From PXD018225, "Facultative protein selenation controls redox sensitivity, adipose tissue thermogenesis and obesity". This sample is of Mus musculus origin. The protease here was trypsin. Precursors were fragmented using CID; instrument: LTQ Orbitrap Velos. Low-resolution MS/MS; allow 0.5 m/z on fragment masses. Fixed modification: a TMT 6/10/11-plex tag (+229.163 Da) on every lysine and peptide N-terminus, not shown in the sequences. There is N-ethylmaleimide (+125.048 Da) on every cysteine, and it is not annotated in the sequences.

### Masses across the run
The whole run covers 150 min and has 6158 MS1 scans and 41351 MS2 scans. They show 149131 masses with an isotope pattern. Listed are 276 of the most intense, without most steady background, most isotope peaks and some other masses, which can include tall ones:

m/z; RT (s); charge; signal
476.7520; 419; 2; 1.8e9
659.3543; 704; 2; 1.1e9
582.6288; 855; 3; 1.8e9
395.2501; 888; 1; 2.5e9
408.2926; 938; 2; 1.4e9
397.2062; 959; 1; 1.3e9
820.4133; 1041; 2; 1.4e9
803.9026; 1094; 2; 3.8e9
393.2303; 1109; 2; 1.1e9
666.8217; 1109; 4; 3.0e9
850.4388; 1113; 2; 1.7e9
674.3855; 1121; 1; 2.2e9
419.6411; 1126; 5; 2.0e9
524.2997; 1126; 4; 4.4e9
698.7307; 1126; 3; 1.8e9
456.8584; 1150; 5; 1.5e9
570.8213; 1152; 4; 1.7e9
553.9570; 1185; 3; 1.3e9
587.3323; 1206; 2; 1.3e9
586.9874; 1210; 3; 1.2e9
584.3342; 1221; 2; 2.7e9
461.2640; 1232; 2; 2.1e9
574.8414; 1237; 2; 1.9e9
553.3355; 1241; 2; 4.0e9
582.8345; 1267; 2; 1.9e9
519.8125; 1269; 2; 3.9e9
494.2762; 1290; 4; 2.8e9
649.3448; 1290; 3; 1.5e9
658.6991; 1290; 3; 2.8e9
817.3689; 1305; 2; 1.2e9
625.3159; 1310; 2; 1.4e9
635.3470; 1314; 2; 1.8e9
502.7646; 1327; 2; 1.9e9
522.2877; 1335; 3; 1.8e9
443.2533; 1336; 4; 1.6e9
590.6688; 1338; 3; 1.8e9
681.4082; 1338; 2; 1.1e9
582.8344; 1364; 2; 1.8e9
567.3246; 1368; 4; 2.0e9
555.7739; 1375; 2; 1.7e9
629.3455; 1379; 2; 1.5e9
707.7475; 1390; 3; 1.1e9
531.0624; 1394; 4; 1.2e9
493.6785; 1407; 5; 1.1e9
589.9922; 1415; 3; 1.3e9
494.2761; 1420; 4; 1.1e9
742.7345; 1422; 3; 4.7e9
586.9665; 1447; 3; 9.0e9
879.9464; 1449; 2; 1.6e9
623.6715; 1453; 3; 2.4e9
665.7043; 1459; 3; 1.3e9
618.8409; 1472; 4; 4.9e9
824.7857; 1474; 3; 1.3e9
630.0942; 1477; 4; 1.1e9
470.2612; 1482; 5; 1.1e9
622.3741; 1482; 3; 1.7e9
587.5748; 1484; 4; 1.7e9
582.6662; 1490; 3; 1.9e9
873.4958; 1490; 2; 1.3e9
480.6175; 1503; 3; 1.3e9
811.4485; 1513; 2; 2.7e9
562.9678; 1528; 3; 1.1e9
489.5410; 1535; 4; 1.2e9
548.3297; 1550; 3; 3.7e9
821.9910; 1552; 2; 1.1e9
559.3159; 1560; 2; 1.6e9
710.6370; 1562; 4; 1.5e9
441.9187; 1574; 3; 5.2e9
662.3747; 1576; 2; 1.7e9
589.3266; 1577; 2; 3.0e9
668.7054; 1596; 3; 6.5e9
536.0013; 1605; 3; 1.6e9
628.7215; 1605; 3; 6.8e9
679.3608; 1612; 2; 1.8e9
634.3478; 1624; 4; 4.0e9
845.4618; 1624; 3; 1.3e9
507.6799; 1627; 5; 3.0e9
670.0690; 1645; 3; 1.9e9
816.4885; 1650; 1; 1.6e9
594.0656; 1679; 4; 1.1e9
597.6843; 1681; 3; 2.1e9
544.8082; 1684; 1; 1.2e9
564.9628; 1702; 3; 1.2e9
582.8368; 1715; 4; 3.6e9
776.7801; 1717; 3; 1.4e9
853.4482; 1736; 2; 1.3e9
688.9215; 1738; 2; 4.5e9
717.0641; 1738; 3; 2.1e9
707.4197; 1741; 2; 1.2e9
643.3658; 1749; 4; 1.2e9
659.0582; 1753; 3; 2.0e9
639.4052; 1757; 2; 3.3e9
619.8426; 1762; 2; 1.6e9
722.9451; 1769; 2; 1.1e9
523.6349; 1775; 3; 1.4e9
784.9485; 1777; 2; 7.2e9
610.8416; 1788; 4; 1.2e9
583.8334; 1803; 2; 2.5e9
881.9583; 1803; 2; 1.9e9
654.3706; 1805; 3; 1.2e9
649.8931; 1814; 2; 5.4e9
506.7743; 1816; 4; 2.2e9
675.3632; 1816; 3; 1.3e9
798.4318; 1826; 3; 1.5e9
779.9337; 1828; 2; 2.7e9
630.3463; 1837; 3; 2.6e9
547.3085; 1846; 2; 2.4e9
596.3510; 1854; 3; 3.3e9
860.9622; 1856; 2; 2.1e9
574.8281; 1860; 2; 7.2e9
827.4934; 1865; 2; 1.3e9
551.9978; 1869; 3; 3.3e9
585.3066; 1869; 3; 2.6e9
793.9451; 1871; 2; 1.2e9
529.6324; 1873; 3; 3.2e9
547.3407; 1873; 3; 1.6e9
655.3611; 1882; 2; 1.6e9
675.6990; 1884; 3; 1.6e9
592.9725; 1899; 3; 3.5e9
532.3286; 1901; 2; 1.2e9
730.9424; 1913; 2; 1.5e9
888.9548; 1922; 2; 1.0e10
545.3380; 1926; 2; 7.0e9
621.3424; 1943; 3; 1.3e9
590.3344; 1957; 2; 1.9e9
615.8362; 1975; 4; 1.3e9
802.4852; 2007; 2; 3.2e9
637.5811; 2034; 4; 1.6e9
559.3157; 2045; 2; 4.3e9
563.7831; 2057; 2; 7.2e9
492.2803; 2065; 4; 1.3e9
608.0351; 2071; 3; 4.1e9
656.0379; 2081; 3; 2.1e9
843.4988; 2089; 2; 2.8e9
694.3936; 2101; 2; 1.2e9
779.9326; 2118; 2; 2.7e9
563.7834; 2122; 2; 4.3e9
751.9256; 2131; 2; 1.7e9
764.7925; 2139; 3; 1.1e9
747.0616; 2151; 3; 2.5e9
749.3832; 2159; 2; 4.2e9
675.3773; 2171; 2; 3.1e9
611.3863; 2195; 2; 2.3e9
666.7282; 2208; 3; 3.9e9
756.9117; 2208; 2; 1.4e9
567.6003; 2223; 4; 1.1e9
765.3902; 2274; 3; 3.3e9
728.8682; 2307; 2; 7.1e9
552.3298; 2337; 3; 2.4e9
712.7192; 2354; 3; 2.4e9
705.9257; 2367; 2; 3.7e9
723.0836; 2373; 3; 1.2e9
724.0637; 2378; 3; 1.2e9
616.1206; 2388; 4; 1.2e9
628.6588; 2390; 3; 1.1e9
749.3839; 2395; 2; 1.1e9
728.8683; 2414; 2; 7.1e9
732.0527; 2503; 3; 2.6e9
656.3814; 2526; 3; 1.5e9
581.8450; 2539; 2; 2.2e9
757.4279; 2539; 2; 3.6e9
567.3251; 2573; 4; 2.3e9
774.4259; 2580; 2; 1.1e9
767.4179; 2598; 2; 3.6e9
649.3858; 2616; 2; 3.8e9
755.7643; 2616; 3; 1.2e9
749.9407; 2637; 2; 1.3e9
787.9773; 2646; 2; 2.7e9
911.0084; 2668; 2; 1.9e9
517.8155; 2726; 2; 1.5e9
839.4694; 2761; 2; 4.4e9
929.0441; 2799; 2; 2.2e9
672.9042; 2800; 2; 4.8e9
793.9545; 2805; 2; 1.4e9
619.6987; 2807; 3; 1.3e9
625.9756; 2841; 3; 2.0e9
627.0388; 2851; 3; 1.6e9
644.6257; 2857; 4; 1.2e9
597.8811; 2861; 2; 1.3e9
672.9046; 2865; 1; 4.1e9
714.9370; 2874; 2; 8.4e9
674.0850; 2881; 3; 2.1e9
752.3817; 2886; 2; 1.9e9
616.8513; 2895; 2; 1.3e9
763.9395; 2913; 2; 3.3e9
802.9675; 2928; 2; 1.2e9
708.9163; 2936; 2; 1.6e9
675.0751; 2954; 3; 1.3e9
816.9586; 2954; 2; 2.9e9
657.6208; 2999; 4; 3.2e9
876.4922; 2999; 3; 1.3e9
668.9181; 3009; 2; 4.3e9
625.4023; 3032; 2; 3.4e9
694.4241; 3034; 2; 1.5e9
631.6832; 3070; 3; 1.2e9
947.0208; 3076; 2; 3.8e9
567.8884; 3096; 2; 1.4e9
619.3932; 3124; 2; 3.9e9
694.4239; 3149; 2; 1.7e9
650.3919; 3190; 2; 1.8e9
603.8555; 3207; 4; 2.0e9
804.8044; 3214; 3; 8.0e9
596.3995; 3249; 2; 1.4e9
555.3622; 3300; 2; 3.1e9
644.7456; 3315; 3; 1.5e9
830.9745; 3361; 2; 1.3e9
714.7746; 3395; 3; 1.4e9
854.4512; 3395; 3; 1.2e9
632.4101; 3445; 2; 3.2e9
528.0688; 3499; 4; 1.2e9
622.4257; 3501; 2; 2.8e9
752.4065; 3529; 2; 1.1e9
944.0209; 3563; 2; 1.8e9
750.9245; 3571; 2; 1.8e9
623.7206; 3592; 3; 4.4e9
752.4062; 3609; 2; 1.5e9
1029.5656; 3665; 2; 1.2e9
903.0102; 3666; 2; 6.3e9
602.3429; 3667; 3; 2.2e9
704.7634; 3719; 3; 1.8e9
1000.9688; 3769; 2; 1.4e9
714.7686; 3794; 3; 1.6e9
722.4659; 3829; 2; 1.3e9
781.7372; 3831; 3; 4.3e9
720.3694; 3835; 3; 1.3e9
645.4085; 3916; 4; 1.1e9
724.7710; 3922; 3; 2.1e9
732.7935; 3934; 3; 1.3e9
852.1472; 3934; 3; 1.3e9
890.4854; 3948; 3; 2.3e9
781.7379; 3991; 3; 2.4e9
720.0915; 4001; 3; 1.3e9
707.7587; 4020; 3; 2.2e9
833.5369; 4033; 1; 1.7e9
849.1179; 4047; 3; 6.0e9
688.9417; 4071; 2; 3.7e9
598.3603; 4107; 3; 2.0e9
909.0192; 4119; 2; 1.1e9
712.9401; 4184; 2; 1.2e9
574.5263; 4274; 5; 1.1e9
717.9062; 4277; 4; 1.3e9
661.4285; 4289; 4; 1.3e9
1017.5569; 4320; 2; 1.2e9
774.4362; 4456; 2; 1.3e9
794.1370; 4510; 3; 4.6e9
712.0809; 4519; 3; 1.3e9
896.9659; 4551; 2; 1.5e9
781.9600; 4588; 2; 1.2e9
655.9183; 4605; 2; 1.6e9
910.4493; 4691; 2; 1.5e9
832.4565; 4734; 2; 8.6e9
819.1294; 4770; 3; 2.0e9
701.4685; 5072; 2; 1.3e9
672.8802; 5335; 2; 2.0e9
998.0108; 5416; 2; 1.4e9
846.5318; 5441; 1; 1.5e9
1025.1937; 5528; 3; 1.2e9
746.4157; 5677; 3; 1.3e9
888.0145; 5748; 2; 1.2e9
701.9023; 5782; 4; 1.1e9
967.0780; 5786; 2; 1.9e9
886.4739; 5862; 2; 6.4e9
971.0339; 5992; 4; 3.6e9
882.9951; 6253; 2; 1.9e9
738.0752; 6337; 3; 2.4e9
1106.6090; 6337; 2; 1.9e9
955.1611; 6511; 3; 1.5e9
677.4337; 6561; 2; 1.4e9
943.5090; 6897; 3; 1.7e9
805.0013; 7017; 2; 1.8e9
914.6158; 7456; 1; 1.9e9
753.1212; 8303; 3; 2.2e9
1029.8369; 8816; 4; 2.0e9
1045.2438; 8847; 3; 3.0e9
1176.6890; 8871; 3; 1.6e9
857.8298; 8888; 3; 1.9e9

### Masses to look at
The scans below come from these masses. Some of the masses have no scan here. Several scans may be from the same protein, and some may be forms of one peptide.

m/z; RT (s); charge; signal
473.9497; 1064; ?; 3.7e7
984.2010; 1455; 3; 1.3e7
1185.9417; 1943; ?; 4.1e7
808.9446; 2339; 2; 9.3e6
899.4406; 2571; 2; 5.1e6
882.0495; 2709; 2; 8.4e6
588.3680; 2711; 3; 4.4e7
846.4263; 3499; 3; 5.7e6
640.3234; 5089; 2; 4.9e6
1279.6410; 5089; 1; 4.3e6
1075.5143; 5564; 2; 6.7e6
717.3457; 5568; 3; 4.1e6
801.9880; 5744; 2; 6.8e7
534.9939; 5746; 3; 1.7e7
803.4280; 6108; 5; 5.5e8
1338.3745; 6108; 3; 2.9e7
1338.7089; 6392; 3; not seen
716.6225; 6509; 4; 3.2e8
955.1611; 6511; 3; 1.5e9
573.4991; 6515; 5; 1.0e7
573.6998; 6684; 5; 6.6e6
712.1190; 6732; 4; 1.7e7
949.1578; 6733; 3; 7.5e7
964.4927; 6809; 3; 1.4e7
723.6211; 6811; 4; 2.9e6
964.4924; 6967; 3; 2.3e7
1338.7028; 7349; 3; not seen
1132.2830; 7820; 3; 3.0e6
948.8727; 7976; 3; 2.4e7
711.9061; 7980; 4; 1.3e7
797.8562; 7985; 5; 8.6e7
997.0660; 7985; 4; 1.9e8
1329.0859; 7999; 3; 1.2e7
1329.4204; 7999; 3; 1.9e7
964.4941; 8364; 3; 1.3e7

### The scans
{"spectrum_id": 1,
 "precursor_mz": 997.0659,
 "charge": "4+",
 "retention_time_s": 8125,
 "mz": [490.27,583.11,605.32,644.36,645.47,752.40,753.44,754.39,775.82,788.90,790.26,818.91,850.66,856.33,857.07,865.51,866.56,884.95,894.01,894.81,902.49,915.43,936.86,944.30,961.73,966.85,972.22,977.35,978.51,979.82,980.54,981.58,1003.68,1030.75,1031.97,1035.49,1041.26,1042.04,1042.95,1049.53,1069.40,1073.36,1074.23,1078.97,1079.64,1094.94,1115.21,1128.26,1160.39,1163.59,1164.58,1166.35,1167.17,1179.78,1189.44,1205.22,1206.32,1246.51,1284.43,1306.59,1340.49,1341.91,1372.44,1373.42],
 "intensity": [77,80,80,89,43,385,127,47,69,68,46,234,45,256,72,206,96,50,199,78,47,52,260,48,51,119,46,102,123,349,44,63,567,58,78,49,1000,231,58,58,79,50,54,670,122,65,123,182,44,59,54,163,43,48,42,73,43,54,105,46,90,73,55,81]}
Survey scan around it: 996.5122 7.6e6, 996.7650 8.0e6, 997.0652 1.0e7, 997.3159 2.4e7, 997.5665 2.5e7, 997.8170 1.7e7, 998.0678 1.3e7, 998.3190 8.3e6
Fragment ions:
mz,ion
490.27,y2 +NK
605.32,y3 +D
752.40,y4 +F
865.51,y5 +I
978.51,y6 +L
1049.53,y7 +A
1306.59,y9 +QE
1205.22,y18^2
644.36,b4
966.85,b13^2
1030.75,b14^2 +Q
856.33,b18^3
1340.49,b19^2 +I
894.01,b19^3
936.86,b20^3 +Q
979.82,b21^3 +E
1003.68,b22^3 +A
1041.26,b23^3 +L
1078.97,b24^3 +I
1166.35,b26^3 +FD
645.47,b4 isotope
753.44,y4 isotope
866.56,y5 isotope
Peptide: SIVDYKPSLDLLEQQHQLIQEALIFDNK
Confidence: confident
Protein: Alpha-actinin-4 (Actn4, P57780)

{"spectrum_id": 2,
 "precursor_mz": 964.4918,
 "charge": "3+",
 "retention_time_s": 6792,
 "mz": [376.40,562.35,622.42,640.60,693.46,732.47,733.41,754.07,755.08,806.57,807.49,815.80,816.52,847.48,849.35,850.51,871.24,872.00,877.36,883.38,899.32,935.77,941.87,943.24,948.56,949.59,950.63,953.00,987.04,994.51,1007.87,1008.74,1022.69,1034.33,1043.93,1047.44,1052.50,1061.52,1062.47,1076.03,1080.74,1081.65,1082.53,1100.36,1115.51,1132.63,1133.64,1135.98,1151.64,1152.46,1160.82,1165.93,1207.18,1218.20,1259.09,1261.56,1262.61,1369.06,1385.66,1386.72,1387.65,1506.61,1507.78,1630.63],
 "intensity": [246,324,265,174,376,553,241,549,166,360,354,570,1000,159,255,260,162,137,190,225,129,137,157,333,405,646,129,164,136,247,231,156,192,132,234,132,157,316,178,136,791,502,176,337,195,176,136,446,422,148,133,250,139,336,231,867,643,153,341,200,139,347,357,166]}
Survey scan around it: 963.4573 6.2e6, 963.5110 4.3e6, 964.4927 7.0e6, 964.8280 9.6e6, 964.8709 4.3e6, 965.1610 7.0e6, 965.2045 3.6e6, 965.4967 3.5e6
Fragment ions:
mz,ion
376.40,y1 +K
562.35,y2 +W
732.47,y4 +GI
847.48,y5 +D
994.51,y6 +F
1630.63,y12
815.80,y12^2
850.51,y20^3
849.35,b5
948.56,b6 +V
1061.52,b7 +I
1132.63,b8 +A
1261.56,b9 +E
949.59,b15^2
1080.74,b17^2 +FD
1165.93,b19^2 +GI
1259.09,b20^2 +W
733.41,y4 isotope
1062.47,b7 isotope
1133.64,b8 isotope
1262.61,b9 isotope
Peptide: IDFEDVIAEPEGT[Formyl]HSFDGIWK
Confidence: fairly confident
Protein: Caveolin-1 (Cav1, P49817)

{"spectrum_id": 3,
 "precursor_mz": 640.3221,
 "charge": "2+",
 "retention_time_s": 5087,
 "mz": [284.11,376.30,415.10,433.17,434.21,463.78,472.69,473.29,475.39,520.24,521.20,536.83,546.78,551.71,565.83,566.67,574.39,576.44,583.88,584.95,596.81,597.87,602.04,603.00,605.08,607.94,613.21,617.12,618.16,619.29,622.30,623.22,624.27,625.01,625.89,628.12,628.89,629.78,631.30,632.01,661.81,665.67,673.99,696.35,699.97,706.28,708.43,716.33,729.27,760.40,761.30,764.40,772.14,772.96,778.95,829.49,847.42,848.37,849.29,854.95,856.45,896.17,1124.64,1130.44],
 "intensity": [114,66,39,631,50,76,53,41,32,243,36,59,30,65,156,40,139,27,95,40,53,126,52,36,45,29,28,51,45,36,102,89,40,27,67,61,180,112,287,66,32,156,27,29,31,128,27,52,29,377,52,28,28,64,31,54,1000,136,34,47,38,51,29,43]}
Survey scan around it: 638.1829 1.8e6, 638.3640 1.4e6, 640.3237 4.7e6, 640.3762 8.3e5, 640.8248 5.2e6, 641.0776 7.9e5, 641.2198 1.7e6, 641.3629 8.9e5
Fragment ions:
mz,ion
433.17,y3 +PWM
520.24,y4 +S
706.28,y5 +W
475.39,b3 +STG
574.39,b4 +V
760.40,b5 +W
847.42,b6 +S
829.49,b6-18
631.30,precursor-18^2
434.21,y3 isotope
521.20,y4 isotope
761.30,b5 isotope
848.37,b6 isotope
Peptide: STGVWSPWM
Confidence: confident
Protein: Arylsulfatase B (Arsb, P50429)

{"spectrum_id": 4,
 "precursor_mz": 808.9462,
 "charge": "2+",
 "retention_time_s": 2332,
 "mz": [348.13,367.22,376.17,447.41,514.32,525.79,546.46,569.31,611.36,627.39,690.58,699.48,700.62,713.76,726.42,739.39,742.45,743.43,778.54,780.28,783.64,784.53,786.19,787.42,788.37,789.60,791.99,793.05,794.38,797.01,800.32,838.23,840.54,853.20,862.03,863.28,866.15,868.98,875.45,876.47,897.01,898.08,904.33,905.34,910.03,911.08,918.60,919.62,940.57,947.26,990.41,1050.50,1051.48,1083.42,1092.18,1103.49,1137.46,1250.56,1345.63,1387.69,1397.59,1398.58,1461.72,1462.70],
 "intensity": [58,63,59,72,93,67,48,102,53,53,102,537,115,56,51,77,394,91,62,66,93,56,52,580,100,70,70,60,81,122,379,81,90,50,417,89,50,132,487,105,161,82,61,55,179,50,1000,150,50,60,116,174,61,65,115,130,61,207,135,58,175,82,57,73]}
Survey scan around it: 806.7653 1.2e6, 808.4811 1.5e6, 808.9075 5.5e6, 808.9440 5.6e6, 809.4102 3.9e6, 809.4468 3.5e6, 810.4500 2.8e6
Fragment ions:
mz,ion
875.45,y8
990.41,y9 +D
1103.49,y10 +L
1250.56,y11 +F
514.32,b2 +HF
627.39,b3 +L
742.45,b4 +D
1345.63,b10
800.32,precursor-18^2
743.43,b4 isotope
876.47,y8 isotope
Peptide: HFLDFQGSAIPR
Confidence: fairly confident
Protein: Prostaglandin reductase-3 (Ptgr3, Q8BGC4)

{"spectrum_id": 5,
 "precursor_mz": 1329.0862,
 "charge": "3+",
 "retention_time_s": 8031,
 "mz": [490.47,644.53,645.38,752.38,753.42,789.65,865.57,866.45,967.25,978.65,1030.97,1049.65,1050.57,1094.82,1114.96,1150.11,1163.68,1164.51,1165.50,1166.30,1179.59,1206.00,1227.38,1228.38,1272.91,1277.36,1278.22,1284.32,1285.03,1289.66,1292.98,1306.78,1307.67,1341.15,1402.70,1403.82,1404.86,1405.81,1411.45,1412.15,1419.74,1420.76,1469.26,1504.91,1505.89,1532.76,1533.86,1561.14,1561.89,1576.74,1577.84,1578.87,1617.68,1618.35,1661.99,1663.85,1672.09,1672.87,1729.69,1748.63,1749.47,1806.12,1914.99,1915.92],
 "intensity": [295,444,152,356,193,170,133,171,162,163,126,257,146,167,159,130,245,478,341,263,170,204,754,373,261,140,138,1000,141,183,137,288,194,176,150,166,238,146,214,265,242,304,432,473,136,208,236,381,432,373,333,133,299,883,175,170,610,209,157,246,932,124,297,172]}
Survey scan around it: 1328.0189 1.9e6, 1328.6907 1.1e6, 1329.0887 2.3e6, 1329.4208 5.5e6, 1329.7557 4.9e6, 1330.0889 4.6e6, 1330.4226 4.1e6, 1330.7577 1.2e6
Same neutral mass as scan 1, at another charge, but 2 min earlier. The peaks in common include that scan's b4, b14^2, y2, y4, y5, y6, y7 and y9.
Fragment ions:
mz,ion
490.47,y2 +NK
752.38,y4 +FD
865.57,y5 +I
978.65,y6 +L
1049.65,y7 +A
1306.78,y9 +QE
1419.74,y10 +I
1532.76,y11 +L
1411.45,y22^2
1114.96,y24^3 +YK
644.53,b4
1164.51,b6 +YK
1576.74,b10
1030.97,b14^2
1094.82,b15^2 +Q
1227.38,b17^2 +HQ
1469.26,b21^2
1561.14,b23^2 +AL
1617.68,b24^2 +I
1748.63,b26^2 +FD
1289.66,y9-17
1661.99,a11
645.38,b4 isotope
753.42,y4 isotope
1050.57,y7 isotope
1165.50,b6 isotope
1307.67,y9 isotope
1533.86,y11 isotope
1577.84,b10 isotope
Peptide: SIVDYKPSLDLLEQQHQLIQEALIFDNK
Confidence: confident
Protein: Alpha-actinin-4 (Actn4, P57780)

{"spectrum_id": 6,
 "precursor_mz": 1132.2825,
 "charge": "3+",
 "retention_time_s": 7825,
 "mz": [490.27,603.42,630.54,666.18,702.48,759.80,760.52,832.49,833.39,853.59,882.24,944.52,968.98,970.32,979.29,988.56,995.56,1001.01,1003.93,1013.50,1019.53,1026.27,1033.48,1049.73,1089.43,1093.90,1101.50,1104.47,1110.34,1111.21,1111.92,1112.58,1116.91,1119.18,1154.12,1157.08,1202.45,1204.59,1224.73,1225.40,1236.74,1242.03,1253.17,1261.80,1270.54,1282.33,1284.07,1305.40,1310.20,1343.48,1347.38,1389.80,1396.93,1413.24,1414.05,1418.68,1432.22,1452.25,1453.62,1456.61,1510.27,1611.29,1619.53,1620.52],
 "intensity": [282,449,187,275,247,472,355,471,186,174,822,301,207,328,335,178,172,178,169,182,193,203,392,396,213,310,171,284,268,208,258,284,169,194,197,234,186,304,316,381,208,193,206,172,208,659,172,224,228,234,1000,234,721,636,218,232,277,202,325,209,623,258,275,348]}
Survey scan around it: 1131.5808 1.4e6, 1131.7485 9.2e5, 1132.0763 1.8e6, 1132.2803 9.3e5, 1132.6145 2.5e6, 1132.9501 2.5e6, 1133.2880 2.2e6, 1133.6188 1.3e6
Fragment ions:
mz,ion
832.49,y8
882.24,y14^2
1204.59,y20^2
1347.38,y23^2 +GQT
1396.93,y24^2 +V
1453.62,y25^2 +L
1510.27,y26^2 +L
490.27,b2 +FL
603.42,b3 +L
702.48,b4 +V
988.56,b7 +GQT
995.56,b16^2
1224.73,b18^2 +TK
1282.33,b19^2 +D
1432.22,b22^2 +GIE
1611.29,b26^2
833.39,y8 isotope
Peptide: FLLVGQTMPTSLDEDLTKDGIEALSSR
Confidence: confident
Protein: Ubiquitin carboxyl-terminal hydrolase 24 (Usp24, B1AY13)

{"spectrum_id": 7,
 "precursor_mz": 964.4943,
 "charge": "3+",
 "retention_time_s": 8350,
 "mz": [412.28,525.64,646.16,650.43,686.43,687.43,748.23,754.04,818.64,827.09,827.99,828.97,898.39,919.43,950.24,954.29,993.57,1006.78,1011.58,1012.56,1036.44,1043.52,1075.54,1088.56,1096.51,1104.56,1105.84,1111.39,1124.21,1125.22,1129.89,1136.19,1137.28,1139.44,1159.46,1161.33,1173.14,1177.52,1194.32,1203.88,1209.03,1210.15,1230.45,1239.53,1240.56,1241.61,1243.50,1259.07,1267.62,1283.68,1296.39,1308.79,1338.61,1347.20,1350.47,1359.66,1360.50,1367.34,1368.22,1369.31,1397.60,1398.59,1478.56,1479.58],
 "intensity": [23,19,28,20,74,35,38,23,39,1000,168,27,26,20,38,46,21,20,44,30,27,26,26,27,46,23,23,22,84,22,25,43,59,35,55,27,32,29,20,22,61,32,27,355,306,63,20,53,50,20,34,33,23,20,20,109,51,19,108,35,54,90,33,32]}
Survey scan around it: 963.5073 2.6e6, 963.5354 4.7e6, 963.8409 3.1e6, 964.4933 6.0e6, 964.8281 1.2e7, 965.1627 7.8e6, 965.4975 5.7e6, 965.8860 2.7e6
Fragment ions:
mz,ion
646.16,y5
1397.60,y12
827.09,y14^2 +VR
898.39,b5
1011.58,b6 +I
1239.53,b8 +LD
1338.61,b9 +V
1359.66,b21^2
1012.56,b6 isotope
1240.56,b8 isotope
Peptide: EYQFTILDVRPAFDSFSAVWDR
Confidence: confident
Protein: Holocytochrome c-type synthase (Hccs, P53702)

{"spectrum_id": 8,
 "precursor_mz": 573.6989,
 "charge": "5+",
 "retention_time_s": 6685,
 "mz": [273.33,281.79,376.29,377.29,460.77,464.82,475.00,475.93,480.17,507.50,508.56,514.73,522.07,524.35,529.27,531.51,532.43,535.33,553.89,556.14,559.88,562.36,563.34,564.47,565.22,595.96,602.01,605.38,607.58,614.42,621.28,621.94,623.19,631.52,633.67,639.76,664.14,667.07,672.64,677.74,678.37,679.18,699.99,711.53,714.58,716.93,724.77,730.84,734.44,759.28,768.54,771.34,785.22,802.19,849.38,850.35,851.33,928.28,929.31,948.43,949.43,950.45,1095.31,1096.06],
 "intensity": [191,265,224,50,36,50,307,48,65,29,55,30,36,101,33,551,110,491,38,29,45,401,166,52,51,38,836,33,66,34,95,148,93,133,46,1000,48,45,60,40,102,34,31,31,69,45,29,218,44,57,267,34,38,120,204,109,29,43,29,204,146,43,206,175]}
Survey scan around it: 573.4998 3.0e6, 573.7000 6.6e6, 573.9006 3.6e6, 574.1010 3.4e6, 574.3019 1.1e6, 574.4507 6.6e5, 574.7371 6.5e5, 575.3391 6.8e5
Fragment ions:
mz,ion
376.29,y1 +K
562.36,y2 +W
281.79,y2^2
802.19,y12^2
535.33,y12^3
602.01,y14^3 +AE
639.76,y15^3 +I
605.38,b3 +IDF
734.44,b4 +E
849.38,b5 +D
948.43,b6 +V
475.00,b6^2
531.51,b7^2 +I
631.52,b9^2 +AE
1095.31,b18^2
377.29,y1 isotope
563.34,y2 isotope
850.35,b5 isotope
949.43,b6 isotope
Peptide: IDFEDVIAEPEGTHSFDGIWK selected as M+1
Confidence: fairly confident
Protein: Caveolin-1 (Cav1, P49817)

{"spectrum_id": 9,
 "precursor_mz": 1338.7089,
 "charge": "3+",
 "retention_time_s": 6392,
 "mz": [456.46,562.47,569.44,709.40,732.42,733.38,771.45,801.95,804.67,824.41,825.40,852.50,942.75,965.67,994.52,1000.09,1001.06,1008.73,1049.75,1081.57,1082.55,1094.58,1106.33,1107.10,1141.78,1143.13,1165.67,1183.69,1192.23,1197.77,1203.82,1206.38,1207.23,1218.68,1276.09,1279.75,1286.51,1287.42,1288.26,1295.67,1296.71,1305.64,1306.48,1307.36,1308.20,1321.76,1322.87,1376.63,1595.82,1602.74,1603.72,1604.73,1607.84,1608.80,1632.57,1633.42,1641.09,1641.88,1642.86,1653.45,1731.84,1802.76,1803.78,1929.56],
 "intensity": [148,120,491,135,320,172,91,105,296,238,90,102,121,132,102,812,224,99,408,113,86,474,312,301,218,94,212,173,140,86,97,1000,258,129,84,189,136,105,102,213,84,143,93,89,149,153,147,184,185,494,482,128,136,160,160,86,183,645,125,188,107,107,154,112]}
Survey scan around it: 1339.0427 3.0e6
Fragment ions:
mz,ion
562.47,y2 +WK
732.42,y4 +GI
994.52,y6 +FD
1081.57,y7 +S
1218.68,y8 +H
1376.63,y10 +GT
1602.74,y12 +PE
801.95,y12^2
1731.84,y13 +E
1802.76,y14 +A
1203.82,y19^2
1595.82,y24^2
709.40,b4
824.41,b5 +D
1607.84,b10
942.75,b12^2 +FE
1000.09,b13^2 +D
1049.75,b14^2 +V
1106.33,b15^2 +I
1141.78,b16^2 +A
1206.38,b17^2 +E
1641.09,b25^2
1094.58,b25^3
804.67,b10^2 or b17^3
733.38,y4 isotope
825.40,b5 isotope
1082.55,y7 isotope
1603.72,y12 isotope
1608.80,b10 isotope
Peptide: HLNDDVVKIDFEDVIAEPEGTHSFDGIWK selected as M+1
Confidence: confident
Protein: Caveolin-1 (Cav1, P49817)

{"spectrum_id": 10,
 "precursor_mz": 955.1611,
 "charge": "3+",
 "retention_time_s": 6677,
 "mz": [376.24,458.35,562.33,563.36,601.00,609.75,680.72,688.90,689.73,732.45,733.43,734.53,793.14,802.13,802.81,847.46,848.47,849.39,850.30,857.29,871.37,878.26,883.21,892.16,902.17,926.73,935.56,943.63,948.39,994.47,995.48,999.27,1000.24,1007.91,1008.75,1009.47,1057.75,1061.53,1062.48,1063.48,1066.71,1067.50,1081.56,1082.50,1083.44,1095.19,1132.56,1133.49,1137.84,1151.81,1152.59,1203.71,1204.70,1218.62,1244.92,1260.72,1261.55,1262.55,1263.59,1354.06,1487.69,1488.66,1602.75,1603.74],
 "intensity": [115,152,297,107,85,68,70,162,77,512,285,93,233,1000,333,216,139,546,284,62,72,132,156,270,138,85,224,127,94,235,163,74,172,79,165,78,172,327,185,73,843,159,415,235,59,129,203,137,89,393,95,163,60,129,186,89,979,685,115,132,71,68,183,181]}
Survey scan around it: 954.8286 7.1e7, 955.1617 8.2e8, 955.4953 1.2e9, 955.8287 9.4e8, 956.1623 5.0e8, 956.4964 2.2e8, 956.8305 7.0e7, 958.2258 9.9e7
Compared with scan 2, the neutral mass is about 27.99 Da lighter. The peaks in common include scan 2's b6, b7, b8, y1, y2, y4, y5 and y6. Moved by the same mass, divided by the ion's charge: that scan's b15^2 to 935.56, b17^2 to 1066.71, b19^2 to 1151.81, b20^2 to 1244.92, y12 to 1602.75.
Fragment ions:
mz,ion
376.24,y1 +K
562.33,y2 +W
732.45,y4 +GI
847.46,y5 +D
994.47,y6 +F
1081.56,y7 +S
1218.62,y8 +H
609.75,y8^2
688.90,y10^2 +GT
1602.75,y12 +PE
802.13,y12^2
902.17,y14^2 +AE
1007.91,y16^2 +VI
1203.71,y19^2 +FED
802.81,y19^3
458.35,b2 +ID
849.39,b5 +FED
948.39,b6 +V
1061.53,b7 +I
1132.56,b8 +A
1487.69,b11 +EPE
892.16,b14^2 +GTH
935.56,b15^2 +S
1009.47,b16^2 +F
1066.71,b17^2 +D
1095.19,b18^2 +G
1151.81,b19^2 +I
1244.92,b20^2 +W
1261.55,b9 or y20^2
563.36,y2 isotope
733.43,y4 isotope
848.47,y5 isotope
850.30,b5 isotope
995.48,y6 isotope
1062.48,b7 isotope
1082.50,y7 isotope
1133.49,b8 isotope
1603.74,y12 isotope
Peptide: IDFEDVIAEPEGTHSFDGIWK
Confidence: confident
Protein: Caveolin-1 (Cav1, P49817)

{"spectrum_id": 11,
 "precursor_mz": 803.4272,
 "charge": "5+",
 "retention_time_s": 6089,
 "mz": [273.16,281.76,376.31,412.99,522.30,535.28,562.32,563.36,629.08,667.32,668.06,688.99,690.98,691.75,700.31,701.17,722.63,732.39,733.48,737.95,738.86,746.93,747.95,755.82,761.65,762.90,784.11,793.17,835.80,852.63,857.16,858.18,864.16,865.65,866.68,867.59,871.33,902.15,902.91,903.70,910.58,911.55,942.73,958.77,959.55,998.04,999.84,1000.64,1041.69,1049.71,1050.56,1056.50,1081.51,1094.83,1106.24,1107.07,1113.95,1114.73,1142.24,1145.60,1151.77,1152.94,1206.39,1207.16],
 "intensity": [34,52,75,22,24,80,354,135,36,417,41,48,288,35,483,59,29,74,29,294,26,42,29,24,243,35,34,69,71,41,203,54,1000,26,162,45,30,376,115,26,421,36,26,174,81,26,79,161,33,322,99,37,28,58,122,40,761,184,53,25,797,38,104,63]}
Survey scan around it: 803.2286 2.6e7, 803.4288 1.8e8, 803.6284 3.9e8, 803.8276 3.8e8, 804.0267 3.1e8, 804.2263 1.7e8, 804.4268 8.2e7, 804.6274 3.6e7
Against scan 10, the neutral mass is about 1149.64 Da heavier. Recurring here: that scan's y1, y2, y4, y7, y10^2 and y14^2.
Fragment ions:
mz,ion
376.31,y1 +K
562.32,y2 +W
281.76,y2^2
732.39,y4 +GI
1081.51,y7 +SFD
688.99,y10^2 +GTH
866.68,y13^2 +EPE
902.15,y14^2 +A
958.77,y15^2 +I
1049.71,b14^2
700.31,b14^3
1106.24,b15^2 +I
761.65,b16^3 +A
1206.39,b17^2 +E
1113.95,b26^3
737.95,b15^3 or b9-18^2
563.36,y2 isotope
733.48,y4 isotope
Peptide: HLNDDVVKIDFEDVIAEPEGTHSFDGIWK
Confidence: confident
Protein: Caveolin-1 (Cav1, P49817)

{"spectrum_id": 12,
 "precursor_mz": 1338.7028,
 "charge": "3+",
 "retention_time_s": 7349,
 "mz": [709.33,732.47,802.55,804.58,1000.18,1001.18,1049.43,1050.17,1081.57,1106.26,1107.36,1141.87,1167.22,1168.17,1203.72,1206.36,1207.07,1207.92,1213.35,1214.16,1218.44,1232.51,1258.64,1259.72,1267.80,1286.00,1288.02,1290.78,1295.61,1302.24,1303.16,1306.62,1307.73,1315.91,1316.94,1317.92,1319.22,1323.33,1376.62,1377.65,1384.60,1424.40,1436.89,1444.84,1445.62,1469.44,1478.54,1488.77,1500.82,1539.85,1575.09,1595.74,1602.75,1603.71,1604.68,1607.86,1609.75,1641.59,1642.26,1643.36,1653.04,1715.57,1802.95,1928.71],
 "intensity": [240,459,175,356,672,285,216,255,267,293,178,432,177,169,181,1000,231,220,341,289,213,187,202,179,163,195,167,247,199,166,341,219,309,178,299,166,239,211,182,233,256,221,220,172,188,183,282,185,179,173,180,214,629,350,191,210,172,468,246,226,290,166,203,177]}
Fragment ions:
mz,ion
732.47,y4
1081.57,y7 +SFD
1376.62,y10 +GTH
1602.75,y12 +PE
1802.95,y14 +AE
1203.72,y19^2
1595.74,y24^2
1653.04,y25^2 +D
709.33,b4
1607.86,b10
1000.18,b13^2 +FED
1049.43,b14^2 +V
1106.26,b15^2 +I
1141.87,b16^2 +A
1206.36,b17^2 +E
1319.22,b19^2 +PE
1641.59,b25^2
1213.35,b28^3 +GIW
804.58,b10^2 or b17^3
1603.71,y12 isotope
Peptide: HLNDDVVKIDFEDVIAEPEGTHSFDGIWK selected as M+1
Confidence: tentative
Not ruled out: HLN[Deamidated]DDVVKIDFEDVIAEPEGTHSFDGIWK (doubtful)
Deamidation and a 13C precursor both add about 1 Da.
Protein: Caveolin-1 (Cav1, P49817), if the peptide is right

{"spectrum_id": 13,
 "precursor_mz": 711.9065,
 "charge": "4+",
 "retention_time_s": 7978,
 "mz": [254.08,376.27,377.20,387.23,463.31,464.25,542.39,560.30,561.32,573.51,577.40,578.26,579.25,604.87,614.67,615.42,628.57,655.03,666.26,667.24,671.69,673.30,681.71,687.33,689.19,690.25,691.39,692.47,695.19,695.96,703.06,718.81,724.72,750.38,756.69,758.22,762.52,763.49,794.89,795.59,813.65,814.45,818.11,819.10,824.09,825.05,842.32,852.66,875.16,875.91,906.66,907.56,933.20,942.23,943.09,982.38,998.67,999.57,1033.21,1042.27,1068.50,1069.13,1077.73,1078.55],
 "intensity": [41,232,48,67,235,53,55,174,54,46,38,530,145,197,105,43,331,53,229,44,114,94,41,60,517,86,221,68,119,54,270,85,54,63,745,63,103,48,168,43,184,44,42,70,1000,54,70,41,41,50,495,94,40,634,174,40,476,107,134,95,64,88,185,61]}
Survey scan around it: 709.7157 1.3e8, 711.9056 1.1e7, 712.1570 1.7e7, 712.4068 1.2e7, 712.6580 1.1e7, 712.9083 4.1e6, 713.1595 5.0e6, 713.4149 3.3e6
Fragment ions:
mz,ion
376.27,y1 +K
463.31,y2 +S
578.26,y3 +D
691.39,y4 +L
762.52,y5 +A
813.65,b12^2
906.66,b14^2 +GE
942.23,b15^2 +A
998.67,b16^2 +L
1042.27,b17^2 +S
1077.73,b18^2 +A
560.30,y3-18
673.30,y4-18
1033.21,b17-18^2
377.20,y1 isotope
464.25,y2 isotope
579.25,y3 isotope
692.47,y4 isotope
763.49,y5 isotope
Peptide: IMVANIEEVLQRGEALSALDSK
Confidence: confident
Protein: Vesicle-trafficking protein SEC22b (Sec22b, O08547)

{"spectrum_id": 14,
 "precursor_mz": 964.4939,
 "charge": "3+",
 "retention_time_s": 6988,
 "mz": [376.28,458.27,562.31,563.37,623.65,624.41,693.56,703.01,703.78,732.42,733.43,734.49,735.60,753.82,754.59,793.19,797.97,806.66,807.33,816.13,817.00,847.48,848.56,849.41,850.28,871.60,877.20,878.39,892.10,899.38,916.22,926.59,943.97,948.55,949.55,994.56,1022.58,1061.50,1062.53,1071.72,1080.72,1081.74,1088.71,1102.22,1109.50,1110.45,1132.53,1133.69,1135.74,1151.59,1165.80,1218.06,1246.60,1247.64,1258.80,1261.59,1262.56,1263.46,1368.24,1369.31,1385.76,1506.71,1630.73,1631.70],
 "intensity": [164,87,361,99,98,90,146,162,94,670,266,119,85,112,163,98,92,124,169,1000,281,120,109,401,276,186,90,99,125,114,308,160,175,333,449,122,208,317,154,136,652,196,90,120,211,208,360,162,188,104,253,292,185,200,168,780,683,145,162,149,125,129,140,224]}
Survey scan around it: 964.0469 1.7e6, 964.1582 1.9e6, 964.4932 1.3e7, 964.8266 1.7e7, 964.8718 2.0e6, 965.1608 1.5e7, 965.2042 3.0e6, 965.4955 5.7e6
The same precursor as scan 2, but 3 min later. A modification may sit on another residue here, which would move the fragments between the two sites. Recurring here: scan 2's b20^2, y1, y2, y4, y5, y6, y12 and y12^2.
Fragment ions:
mz,ion
376.28,y1 +K
562.31,y2 +W
732.42,y4 +GI
847.48,y5 +D
994.56,y6 +F
1109.50,y7 +S[Formyl]
1246.60,y8 +H
703.01,y10^2 +GT
1630.73,y12 +PE
816.13,y12^2
916.22,y14^2 +AE
1218.06,y19^2
458.27,b2 +ID
849.41,b5 +FED
948.55,b6 +V
1061.50,b7 +I
1132.53,b8 +A
1261.59,b9 +E
892.10,b14^2
949.55,b15^2 +S[Formyl]
1080.72,b17^2 +FD
1165.80,b19^2 +GI
1258.80,b20^2 +W
563.37,y2 isotope
733.43,y4 isotope
850.28,b5 isotope
1062.53,b7 isotope
1133.69,b8 isotope
1262.56,b9 isotope
Peptide: IDFEDVIAEPEGTHS[Formyl]FDGIWK
Confidence: fairly confident
Protein: Caveolin-1 (Cav1, P49817)

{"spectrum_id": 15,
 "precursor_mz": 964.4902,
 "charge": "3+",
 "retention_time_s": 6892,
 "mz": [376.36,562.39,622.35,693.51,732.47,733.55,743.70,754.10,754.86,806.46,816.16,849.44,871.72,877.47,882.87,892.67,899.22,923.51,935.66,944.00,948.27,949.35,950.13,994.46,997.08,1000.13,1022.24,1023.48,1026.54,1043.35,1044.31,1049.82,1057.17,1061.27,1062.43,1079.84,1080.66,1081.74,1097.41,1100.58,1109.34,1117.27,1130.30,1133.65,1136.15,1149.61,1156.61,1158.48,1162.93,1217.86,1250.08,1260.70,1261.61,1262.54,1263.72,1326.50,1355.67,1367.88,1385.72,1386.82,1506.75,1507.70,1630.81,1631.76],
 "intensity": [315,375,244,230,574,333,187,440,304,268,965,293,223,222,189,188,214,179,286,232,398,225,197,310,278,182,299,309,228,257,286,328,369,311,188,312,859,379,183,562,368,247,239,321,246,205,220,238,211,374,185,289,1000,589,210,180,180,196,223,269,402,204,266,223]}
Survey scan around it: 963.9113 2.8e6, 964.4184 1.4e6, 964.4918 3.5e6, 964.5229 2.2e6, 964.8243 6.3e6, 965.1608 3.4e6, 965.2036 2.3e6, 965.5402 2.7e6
Fragment ions:
mz,ion
376.36,y1 +K
562.39,y2 +W
732.47,y4 +GI
994.46,y6 +FD
1630.81,y12
816.16,y12^2
1022.24,y16^2
1079.84,y17^2 +D
1217.86,y19^2 +FE
849.44,b5
948.27,b6 +V
1261.61,b9 +IAE
1023.48,b16^2
1080.66,b17^2 +D
1109.34,b18^2 +G
1156.61,b19-18^2
733.55,y4 isotope
949.35,b6 isotope
1262.54,b9 isotope
1631.76,y12 isotope
Peptide: IDFEDVIAEPEGT[Formyl]HSFDGIWK
Confidence: tentative
Not ruled out: IDFEDVIAEPEGTHS[Formyl]FDGIWK (doubtful)
Localization is not certain.
Protein: Caveolin-1 (Cav1, P49817)

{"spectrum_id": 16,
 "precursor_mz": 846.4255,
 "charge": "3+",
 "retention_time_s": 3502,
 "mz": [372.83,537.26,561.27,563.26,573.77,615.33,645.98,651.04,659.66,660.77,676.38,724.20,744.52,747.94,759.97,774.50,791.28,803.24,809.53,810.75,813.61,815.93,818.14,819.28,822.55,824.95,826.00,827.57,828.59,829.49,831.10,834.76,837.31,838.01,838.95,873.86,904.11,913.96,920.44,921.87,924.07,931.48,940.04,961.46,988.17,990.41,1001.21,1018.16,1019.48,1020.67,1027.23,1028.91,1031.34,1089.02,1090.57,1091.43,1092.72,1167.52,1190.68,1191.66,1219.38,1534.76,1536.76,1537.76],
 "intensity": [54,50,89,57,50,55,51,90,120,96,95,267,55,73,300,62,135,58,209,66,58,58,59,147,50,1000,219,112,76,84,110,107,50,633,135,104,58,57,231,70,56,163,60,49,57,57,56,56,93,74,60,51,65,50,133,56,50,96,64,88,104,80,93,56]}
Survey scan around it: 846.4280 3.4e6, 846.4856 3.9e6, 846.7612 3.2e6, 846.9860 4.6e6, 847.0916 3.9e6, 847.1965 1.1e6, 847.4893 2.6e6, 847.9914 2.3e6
Fragment ions:
mz,ion
563.26,y5
676.38,y6 +L
791.28,y7 +D
920.44,y8 +E
1019.48,y9 +V
1090.57,y10 +A
645.98,y12^2 +AE
372.83,b4^2
573.77,b8^2
659.66,b10^2 +TA
724.20,b11^2 +E
759.97,b12^2 +A
809.53,b13^2 +V
873.86,b14^2 +E
931.48,b15^2 +D
988.17,b16^2 +L
838.01,y16-18^2
651.04,b10-18^2
1020.67,y9 isotope
1091.43,y10 isotope
Peptide: NREDTSTLTAEAVEDLSDSVR
Confidence: confident
Protein: Uncharacterized protein KIAA0232 (Kiaa0232, Q80U59)

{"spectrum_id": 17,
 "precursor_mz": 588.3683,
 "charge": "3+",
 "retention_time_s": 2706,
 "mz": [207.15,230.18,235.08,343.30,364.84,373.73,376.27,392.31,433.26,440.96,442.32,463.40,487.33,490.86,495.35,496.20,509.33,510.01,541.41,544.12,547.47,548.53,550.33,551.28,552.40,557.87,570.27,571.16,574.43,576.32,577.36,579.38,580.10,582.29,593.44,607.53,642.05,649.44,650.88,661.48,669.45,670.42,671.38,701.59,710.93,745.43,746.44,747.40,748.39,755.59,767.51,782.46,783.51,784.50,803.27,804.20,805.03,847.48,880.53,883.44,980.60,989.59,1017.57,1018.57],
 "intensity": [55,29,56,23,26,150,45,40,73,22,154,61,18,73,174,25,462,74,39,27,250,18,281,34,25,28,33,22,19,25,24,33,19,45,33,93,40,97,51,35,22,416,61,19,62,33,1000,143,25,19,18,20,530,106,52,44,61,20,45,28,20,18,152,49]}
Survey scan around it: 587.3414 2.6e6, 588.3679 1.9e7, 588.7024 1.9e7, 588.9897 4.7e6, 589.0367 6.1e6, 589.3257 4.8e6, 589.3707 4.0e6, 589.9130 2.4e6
Fragment ions:
mz,ion
376.27,y1 +K
463.40,y2 +S
550.33,y3 +S
649.44,y4 +V
746.44,y5 +P
373.73,y5^2
883.44,y6 +H
980.60,y7 +P
490.86,y7^2
547.47,y8^2 +L
661.48,y10^2 +VE
710.93,y11^2 +V
343.30,b1 +L
442.32,b2 +V
541.41,b3 +V
670.42,b4 +E
783.51,b5 +L
880.53,b6 +P
1017.57,b7 +H
509.33,b7^2
557.87,b8^2 +P
607.53,b9^2 +V
650.88,b10^2 +S
551.28,y3 isotope
671.38,b4 isotope
747.40,y5 isotope
784.50,b5 isotope
1018.57,b7 isotope
Peptide: LVVELPHPVSSK
Confidence: confident
Protein: Prostaglandin reductase-3 (Ptgr3, Q8BGC4)

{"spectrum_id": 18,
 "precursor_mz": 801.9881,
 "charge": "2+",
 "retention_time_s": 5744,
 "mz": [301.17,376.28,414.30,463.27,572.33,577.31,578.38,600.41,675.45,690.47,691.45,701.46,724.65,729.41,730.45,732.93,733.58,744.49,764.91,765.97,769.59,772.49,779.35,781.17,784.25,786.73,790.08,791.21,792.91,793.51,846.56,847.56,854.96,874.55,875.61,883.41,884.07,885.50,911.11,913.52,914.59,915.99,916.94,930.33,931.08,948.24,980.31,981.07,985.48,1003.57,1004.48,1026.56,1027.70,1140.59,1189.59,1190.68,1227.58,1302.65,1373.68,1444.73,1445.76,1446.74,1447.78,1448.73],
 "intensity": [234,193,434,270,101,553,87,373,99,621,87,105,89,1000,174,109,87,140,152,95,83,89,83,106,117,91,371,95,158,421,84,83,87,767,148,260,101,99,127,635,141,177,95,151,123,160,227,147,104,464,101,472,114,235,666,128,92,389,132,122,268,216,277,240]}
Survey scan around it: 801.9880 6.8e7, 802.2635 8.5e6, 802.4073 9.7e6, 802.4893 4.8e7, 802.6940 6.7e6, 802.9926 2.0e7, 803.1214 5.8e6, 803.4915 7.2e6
Fragment ions:
mz,ion
376.28,y1 +K
463.27,y2 +S
577.31,y3 +N
690.47,y4 +L
874.55,y6 +AL
1003.57,y7 +E
1189.59,y8 +W
1302.65,y9 +L
301.17,b1 +A
414.30,b2 +L
600.41,b3 +W
729.41,b4 +E
913.52,b6 +AL
1026.56,b7 +L
1140.59,b8 +N
1227.58,b9 +S
572.33,a3
701.46,a4
885.50,a6
792.91,precursor-18^2
578.38,y3 isotope
691.45,y4 isotope
730.45,b4 isotope
875.61,y6 isotope
914.59,b6 isotope
1004.48,y7 isotope
1027.70,b7 isotope
1190.68,y8 isotope
Peptide: ALWEALLNSK
Confidence: confident
Protein: Sec1 family domain-containing protein 2 (Scfd2, Q8BTY8)

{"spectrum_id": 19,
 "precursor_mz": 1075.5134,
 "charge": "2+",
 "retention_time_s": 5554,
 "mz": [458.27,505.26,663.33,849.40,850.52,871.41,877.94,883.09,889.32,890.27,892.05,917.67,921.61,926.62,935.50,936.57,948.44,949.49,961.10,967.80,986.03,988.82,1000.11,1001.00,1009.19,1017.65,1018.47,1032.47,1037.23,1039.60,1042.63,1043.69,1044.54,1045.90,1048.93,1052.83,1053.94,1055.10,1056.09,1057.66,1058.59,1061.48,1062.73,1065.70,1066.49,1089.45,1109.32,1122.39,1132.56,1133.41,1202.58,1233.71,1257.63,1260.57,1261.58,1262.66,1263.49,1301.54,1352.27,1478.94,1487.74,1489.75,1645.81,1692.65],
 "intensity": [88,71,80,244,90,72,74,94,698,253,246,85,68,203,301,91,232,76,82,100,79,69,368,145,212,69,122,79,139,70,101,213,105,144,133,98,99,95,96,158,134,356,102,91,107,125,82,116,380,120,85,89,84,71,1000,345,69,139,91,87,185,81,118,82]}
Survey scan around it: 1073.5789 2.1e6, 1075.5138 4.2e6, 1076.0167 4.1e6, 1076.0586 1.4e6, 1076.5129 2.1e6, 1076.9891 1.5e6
Against scan 10, this peptide measures about 713.45 Da lighter. Recurring here: that scan's b5, b6, b7, b8, b11, b14^2, b15^2 and b16^2. Moved by the same mass: scan 10's y8 to 505.26 (y4 here), y12 to 889.32 (y8 here).
Fragment ions:
mz,ion
505.26,y4
663.33,y6 +GT
889.32,y8 +PE
1018.47,y9 +E
1089.45,y10 +A
1202.58,y11 +I
1301.54,y12 +V
1692.65,y15 +FED
458.27,b2 +ID
849.40,b5 +FED
948.44,b6 +V
1061.48,b7 +I
1132.56,b8 +A
1261.58,b9 +E
1487.74,b11 +PE
1645.81,b13 +GT
892.05,b14^2 +H
935.50,b15^2 +S
1009.19,b16^2 +F
871.41,y8-18
1000.11,b16-18^2
1066.49,precursor-18^2
850.52,b5 isotope
890.27,y8 isotope
949.49,b6 isotope
1133.41,b8 isotope
1262.66,b9 isotope
Peptide: IDFEDVIAEPEGTHSFD
Confidence: confident
Protein: Caveolin-1 (Cav1, P49817)

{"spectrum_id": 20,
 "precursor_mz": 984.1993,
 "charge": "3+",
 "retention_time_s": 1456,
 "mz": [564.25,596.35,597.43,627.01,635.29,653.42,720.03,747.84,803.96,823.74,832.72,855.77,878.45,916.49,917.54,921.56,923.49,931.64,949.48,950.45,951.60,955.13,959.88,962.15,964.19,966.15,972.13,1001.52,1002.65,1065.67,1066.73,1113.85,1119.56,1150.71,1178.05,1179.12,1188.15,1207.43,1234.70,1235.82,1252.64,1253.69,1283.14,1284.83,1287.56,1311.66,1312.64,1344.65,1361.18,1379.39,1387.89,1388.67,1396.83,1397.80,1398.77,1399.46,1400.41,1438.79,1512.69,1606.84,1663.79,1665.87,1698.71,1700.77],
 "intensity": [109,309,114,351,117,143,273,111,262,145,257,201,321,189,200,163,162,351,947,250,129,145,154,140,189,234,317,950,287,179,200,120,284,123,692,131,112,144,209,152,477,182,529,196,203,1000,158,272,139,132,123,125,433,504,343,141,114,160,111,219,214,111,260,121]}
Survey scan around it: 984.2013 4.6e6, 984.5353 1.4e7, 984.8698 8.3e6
Fragment ions:
mz,ion
1252.64,y10
627.01,y10^2
1438.79,y12 +GE
720.03,y12^2
1606.84,y14 +PA
803.96,y14^2
1663.79,y15 +G
832.72,y15^2
916.49,y17^2 +PA
1001.52,y19^2 +P[Oxidation]G
1065.67,y21^2 +GA
1283.14,y26^2
855.77,y26^3
1311.66,y27^2 +G
653.42,b5
878.45,b8 +PAG
949.48,b9 +A
1119.56,b11 +P[Oxidation]G
1287.56,b13 +PA
1344.65,b14 +G
1512.69,b16 +PA
1698.71,b18 +GE
1113.85,b21^2 +P[Oxidation]GK
1388.67,b27^2
635.29,b5-18
747.84,b16-18^2
596.35,y6 or b4
1178.05,y24^2 or b22^2
1234.70,y25^2 or y10-18
950.45,b9 isotope
1253.69,y10 isotope
Peptide: VGPP[Oxidation]GPAGAP[Oxidation]GPAGPAGEP[Oxidation]GKEGPPGLR
Confidence: tentative
Not ruled out: VGPP[Oxidation]GPAGAP[Oxidation]GPAGPAGEPGKEGPP[Oxidation]GLR (doubtful)
Localization is not certain.
Protein: Collagen alpha-2(V) chain (Col5a2, Q3U962), if the peptide is right

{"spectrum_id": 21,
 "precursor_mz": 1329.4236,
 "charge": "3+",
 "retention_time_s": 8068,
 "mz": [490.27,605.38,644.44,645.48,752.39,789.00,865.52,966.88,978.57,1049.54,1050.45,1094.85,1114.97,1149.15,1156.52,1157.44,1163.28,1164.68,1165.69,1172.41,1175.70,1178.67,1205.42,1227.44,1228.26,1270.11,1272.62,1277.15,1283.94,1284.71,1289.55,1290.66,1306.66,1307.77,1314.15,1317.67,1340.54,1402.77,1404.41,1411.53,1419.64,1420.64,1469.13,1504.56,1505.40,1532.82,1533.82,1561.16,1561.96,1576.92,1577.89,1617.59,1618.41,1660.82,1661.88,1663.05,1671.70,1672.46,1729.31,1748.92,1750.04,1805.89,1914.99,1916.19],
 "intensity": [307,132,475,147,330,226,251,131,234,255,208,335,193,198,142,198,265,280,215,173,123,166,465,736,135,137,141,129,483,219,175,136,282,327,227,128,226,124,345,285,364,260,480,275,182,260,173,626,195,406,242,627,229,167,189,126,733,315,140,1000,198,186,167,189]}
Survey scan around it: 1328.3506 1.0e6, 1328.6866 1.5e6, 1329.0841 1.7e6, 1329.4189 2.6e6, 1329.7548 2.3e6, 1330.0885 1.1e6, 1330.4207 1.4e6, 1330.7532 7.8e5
Fragment ions:
mz,ion
490.27,y2 +NK
605.38,y3 +D
752.39,y4 +F
865.52,y5 +I
978.57,y6 +L
1049.54,y7 +A
1178.67,y8 +E
1306.66,y9 +Q
1419.64,y10 +I
1532.82,y11 +L
1660.82,y12 +Q
1205.42,y18^2
1411.53,y22^2
1671.70,y24^2 +YK
1114.97,y24^3
1729.31,y25^2 +D
644.44,b4
1164.68,b6 +YK
1576.92,b10
789.00,b10^2
1094.85,b15^2
1163.28,b16^2 +H
1227.44,b17^2 +Q
1283.94,b18^2 +L
1340.54,b19^2 +I
1404.41,b20^2 +Q
1469.13,b21^2 +E
1504.56,b22^2 +A
1561.16,b23^2 +L
1617.59,b24^2 +I
1748.92,b26^2 +FD
1805.89,b27^2 +N
1914.99,b13-17
645.48,b4 isotope
1050.45,y7 isotope
1165.69,b6 isotope
1420.64,y10 isotope
1533.82,y11 isotope
1577.89,b10 isotope
1916.19,b13-17 isotope
Peptide: SIVDYKPSLDLLEQQHQLIQEALIFDNK selected as M+1
Confidence: leaning
Not ruled out: SIVDYKPSLDLLEQQHQLIQ[Deamidated]EALIFDNK (doubtful); SIVDYKPSLDLLEQQHQ[Deamidated]LIQEALIFDNK (doubtful)
Deamidation and a 13C precursor both add about 1 Da.
Protein: Alpha-actinin-4 (Actn4, P57780)

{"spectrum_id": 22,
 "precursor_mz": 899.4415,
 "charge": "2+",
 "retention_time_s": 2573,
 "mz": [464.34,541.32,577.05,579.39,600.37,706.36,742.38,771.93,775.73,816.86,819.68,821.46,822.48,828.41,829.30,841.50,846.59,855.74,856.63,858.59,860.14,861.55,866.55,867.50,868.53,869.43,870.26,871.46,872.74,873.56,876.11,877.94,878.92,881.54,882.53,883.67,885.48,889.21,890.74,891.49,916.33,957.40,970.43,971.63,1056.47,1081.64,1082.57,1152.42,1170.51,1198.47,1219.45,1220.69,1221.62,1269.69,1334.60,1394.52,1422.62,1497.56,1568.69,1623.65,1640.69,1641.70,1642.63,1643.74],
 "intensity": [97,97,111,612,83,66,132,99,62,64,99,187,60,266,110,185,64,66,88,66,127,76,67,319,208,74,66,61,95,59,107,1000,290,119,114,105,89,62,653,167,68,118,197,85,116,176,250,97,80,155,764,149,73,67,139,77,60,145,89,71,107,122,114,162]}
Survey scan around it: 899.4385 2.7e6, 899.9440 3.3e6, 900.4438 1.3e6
Fragment ions:
mz,ion
600.37,y6
828.41,y7 +C
957.40,y8 +E
1056.47,y9 +V
1219.45,y10 +Y
1334.60,y11 +D
1497.56,y12 +Y
464.34,b2 +AY
579.39,b3 +D
742.38,b4 +Y
841.50,b5 +V
970.43,b6 +E
1198.47,b7 +C
1394.52,b9 +PV
1623.65,b12 +TGA
1170.51,a7
890.74,precursor-18^2
829.30,y7 isotope
971.63,b6 isotope
Peptide: AYDYVECPVTGAR
Confidence: confident
Protein: Holocytochrome c-type synthase (Hccs, P53702)

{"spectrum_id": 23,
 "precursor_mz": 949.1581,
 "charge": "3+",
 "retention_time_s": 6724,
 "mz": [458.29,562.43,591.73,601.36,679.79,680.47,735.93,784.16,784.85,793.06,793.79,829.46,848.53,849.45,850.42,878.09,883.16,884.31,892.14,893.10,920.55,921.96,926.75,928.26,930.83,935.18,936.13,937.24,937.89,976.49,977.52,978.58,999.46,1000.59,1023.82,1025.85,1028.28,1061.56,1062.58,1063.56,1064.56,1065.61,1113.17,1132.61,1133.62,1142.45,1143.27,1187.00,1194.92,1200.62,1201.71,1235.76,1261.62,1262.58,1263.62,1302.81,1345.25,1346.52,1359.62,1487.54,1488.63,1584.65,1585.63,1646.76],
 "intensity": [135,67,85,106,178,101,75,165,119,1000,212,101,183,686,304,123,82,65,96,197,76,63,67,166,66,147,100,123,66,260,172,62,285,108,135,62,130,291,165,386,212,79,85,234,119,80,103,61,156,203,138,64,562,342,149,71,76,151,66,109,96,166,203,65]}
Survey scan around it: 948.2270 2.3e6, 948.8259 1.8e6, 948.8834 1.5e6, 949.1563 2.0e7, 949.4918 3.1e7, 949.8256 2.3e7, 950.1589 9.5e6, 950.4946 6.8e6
Relative to scan 10, the neutral mass is about 18.01 Da lighter. Shared peaks include that scan's b2, b5, b7, b8, b14^2 and y2. Moved by the same mass, divided by the ion's charge: that scan's b19^2 to 1142.45, b20^2 to 1235.76, y5 to 829.46, y6 to 976.49, y7 to 1063.56.
Fragment ions:
mz,ion
562.43,y2 +WK
829.46,y5 +D[Dehydrated]GI
976.49,y6 +F
1063.56,y7 +S
1200.62,y8 +H
1584.65,y12
793.06,y12^2
893.10,y14^2 +AE
999.46,y16^2 +VI
1194.92,y19^2 +FED
458.29,b2 +ID
849.45,b5 +FED
1061.56,b7 +VI
1132.61,b8 +A
1261.62,b9 +E
892.14,b14^2
1142.45,b19^2
1235.76,b20^2 +W
848.53,y13-18^2
883.16,b14-18^2
920.55,a6
679.79,y10^2 or b10^2
850.42,b5 isotope
977.52,y6 isotope
1062.58,b7 isotope
1064.56,y7 isotope
1133.62,b8 isotope
1201.71,y8 isotope
1262.58,b9 isotope
1585.63,y12 isotope
Peptide: IDFEDVIAEPEGTHSFD[Dehydrated]GIWK
Confidence: fairly confident
Protein: Caveolin-1 (Cav1, P49817)

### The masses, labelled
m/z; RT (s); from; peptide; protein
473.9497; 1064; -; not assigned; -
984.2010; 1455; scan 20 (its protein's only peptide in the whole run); VGPP[Oxidation]GPAGAP[Oxidation]GPAGPAGEP[Oxidation]GKEGPPGLR (uncertain); Col5a2, if the peptide is right (rests on one peptide)
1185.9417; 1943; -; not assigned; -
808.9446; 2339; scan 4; HFLDFQGSAIPR; Ptgr3
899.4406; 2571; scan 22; AYDYVECPVTGAR; Hccs
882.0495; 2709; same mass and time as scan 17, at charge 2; LVVELPHPVSSK; Ptgr3
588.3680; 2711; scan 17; LVVELPHPVSSK; Ptgr3
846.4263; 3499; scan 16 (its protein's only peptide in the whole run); NREDTSTLTAEAVEDLSDSVR; Kiaa0232 (rests on one peptide)
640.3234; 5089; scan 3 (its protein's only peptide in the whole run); STGVWSPWM; Arsb (rests on one peptide)
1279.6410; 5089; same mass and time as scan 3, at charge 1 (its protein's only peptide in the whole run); STGVWSPWM; Arsb (rests on one peptide)
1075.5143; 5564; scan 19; IDFEDVIAEPEGTHSFD; Cav1
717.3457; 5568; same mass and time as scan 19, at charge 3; IDFEDVIAEPEGTHSFD; Cav1
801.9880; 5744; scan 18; ALWEALLNSK; Scfd2
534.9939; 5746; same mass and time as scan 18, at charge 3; ALWEALLNSK; Scfd2
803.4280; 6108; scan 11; HLNDDVVKIDFEDVIAEPEGTHSFDGIWK; Cav1
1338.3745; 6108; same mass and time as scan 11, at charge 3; HLNDDVVKIDFEDVIAEPEGTHSFDGIWK; Cav1
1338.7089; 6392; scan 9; HLNDDVVKIDFEDVIAEPEGTHSFDGIWK selected as M+1; Cav1
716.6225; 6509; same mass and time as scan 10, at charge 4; IDFEDVIAEPEGTHSFDGIWK; Cav1
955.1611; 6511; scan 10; IDFEDVIAEPEGTHSFDGIWK; Cav1
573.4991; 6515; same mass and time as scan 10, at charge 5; IDFEDVIAEPEGTHSFDGIWK; Cav1
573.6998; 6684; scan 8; IDFEDVIAEPEGTHSFDGIWK selected as M+1; Cav1
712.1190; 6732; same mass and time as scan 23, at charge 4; IDFEDVIAEPEGTHSFD[Dehydrated]GIWK; Cav1
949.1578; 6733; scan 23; IDFEDVIAEPEGTHSFD[Dehydrated]GIWK; Cav1
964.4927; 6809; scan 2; IDFEDVIAEPEGT[Formyl]HSFDGIWK; Cav1
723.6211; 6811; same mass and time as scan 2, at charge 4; IDFEDVIAEPEGT[Formyl]HSFDGIWK; Cav1
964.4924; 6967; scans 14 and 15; IDFEDVIAEPEGTHS[Formyl]FDGIWK; Cav1
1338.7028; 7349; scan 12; HLNDDVVKIDFEDVIAEPEGTHSFDGIWK selected as M+1 (only a guess); Cav1, if the peptide is right
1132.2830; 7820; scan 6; FLLVGQTMPTSLDEDLTKDGIEALSSR; Usp24
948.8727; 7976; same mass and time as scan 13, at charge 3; IMVANIEEVLQRGEALSALDSK; Sec22b
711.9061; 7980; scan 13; IMVANIEEVLQRGEALSALDSK; Sec22b
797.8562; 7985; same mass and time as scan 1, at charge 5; SIVDYKPSLDLLEQQHQLIQEALIFDNK; Actn4
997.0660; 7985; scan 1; SIVDYKPSLDLLEQQHQLIQEALIFDNK; Actn4
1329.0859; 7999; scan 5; SIVDYKPSLDLLEQQHQLIQEALIFDNK; Actn4
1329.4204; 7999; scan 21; SIVDYKPSLDLLEQQHQLIQEALIFDNK selected as M+1 (uncertain); Actn4
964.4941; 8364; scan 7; EYQFTILDVRPAFDSFSAVWDR; Hccs

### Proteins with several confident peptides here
- Scans 2, 8, 9, 10, 11, 14, 15, 19 and 23: 3 peptides of Caveolin-1 (Cav1, P49817). These scans cover residues 58-86 of its 178 residues. Scan 12 may belong here too.
- Scans 4 and 17: 2 peptides of Prostaglandin reductase-3 (Ptgr3, Q8BGC4). These scans cover residues 20-31 and 365-376 of its 377 residues.
- Scans 7 and 22: 2 peptides of Holocytochrome c-type synthase (Hccs, P53702). These scans cover residues 64-76 and 241-262 of its 272 residues.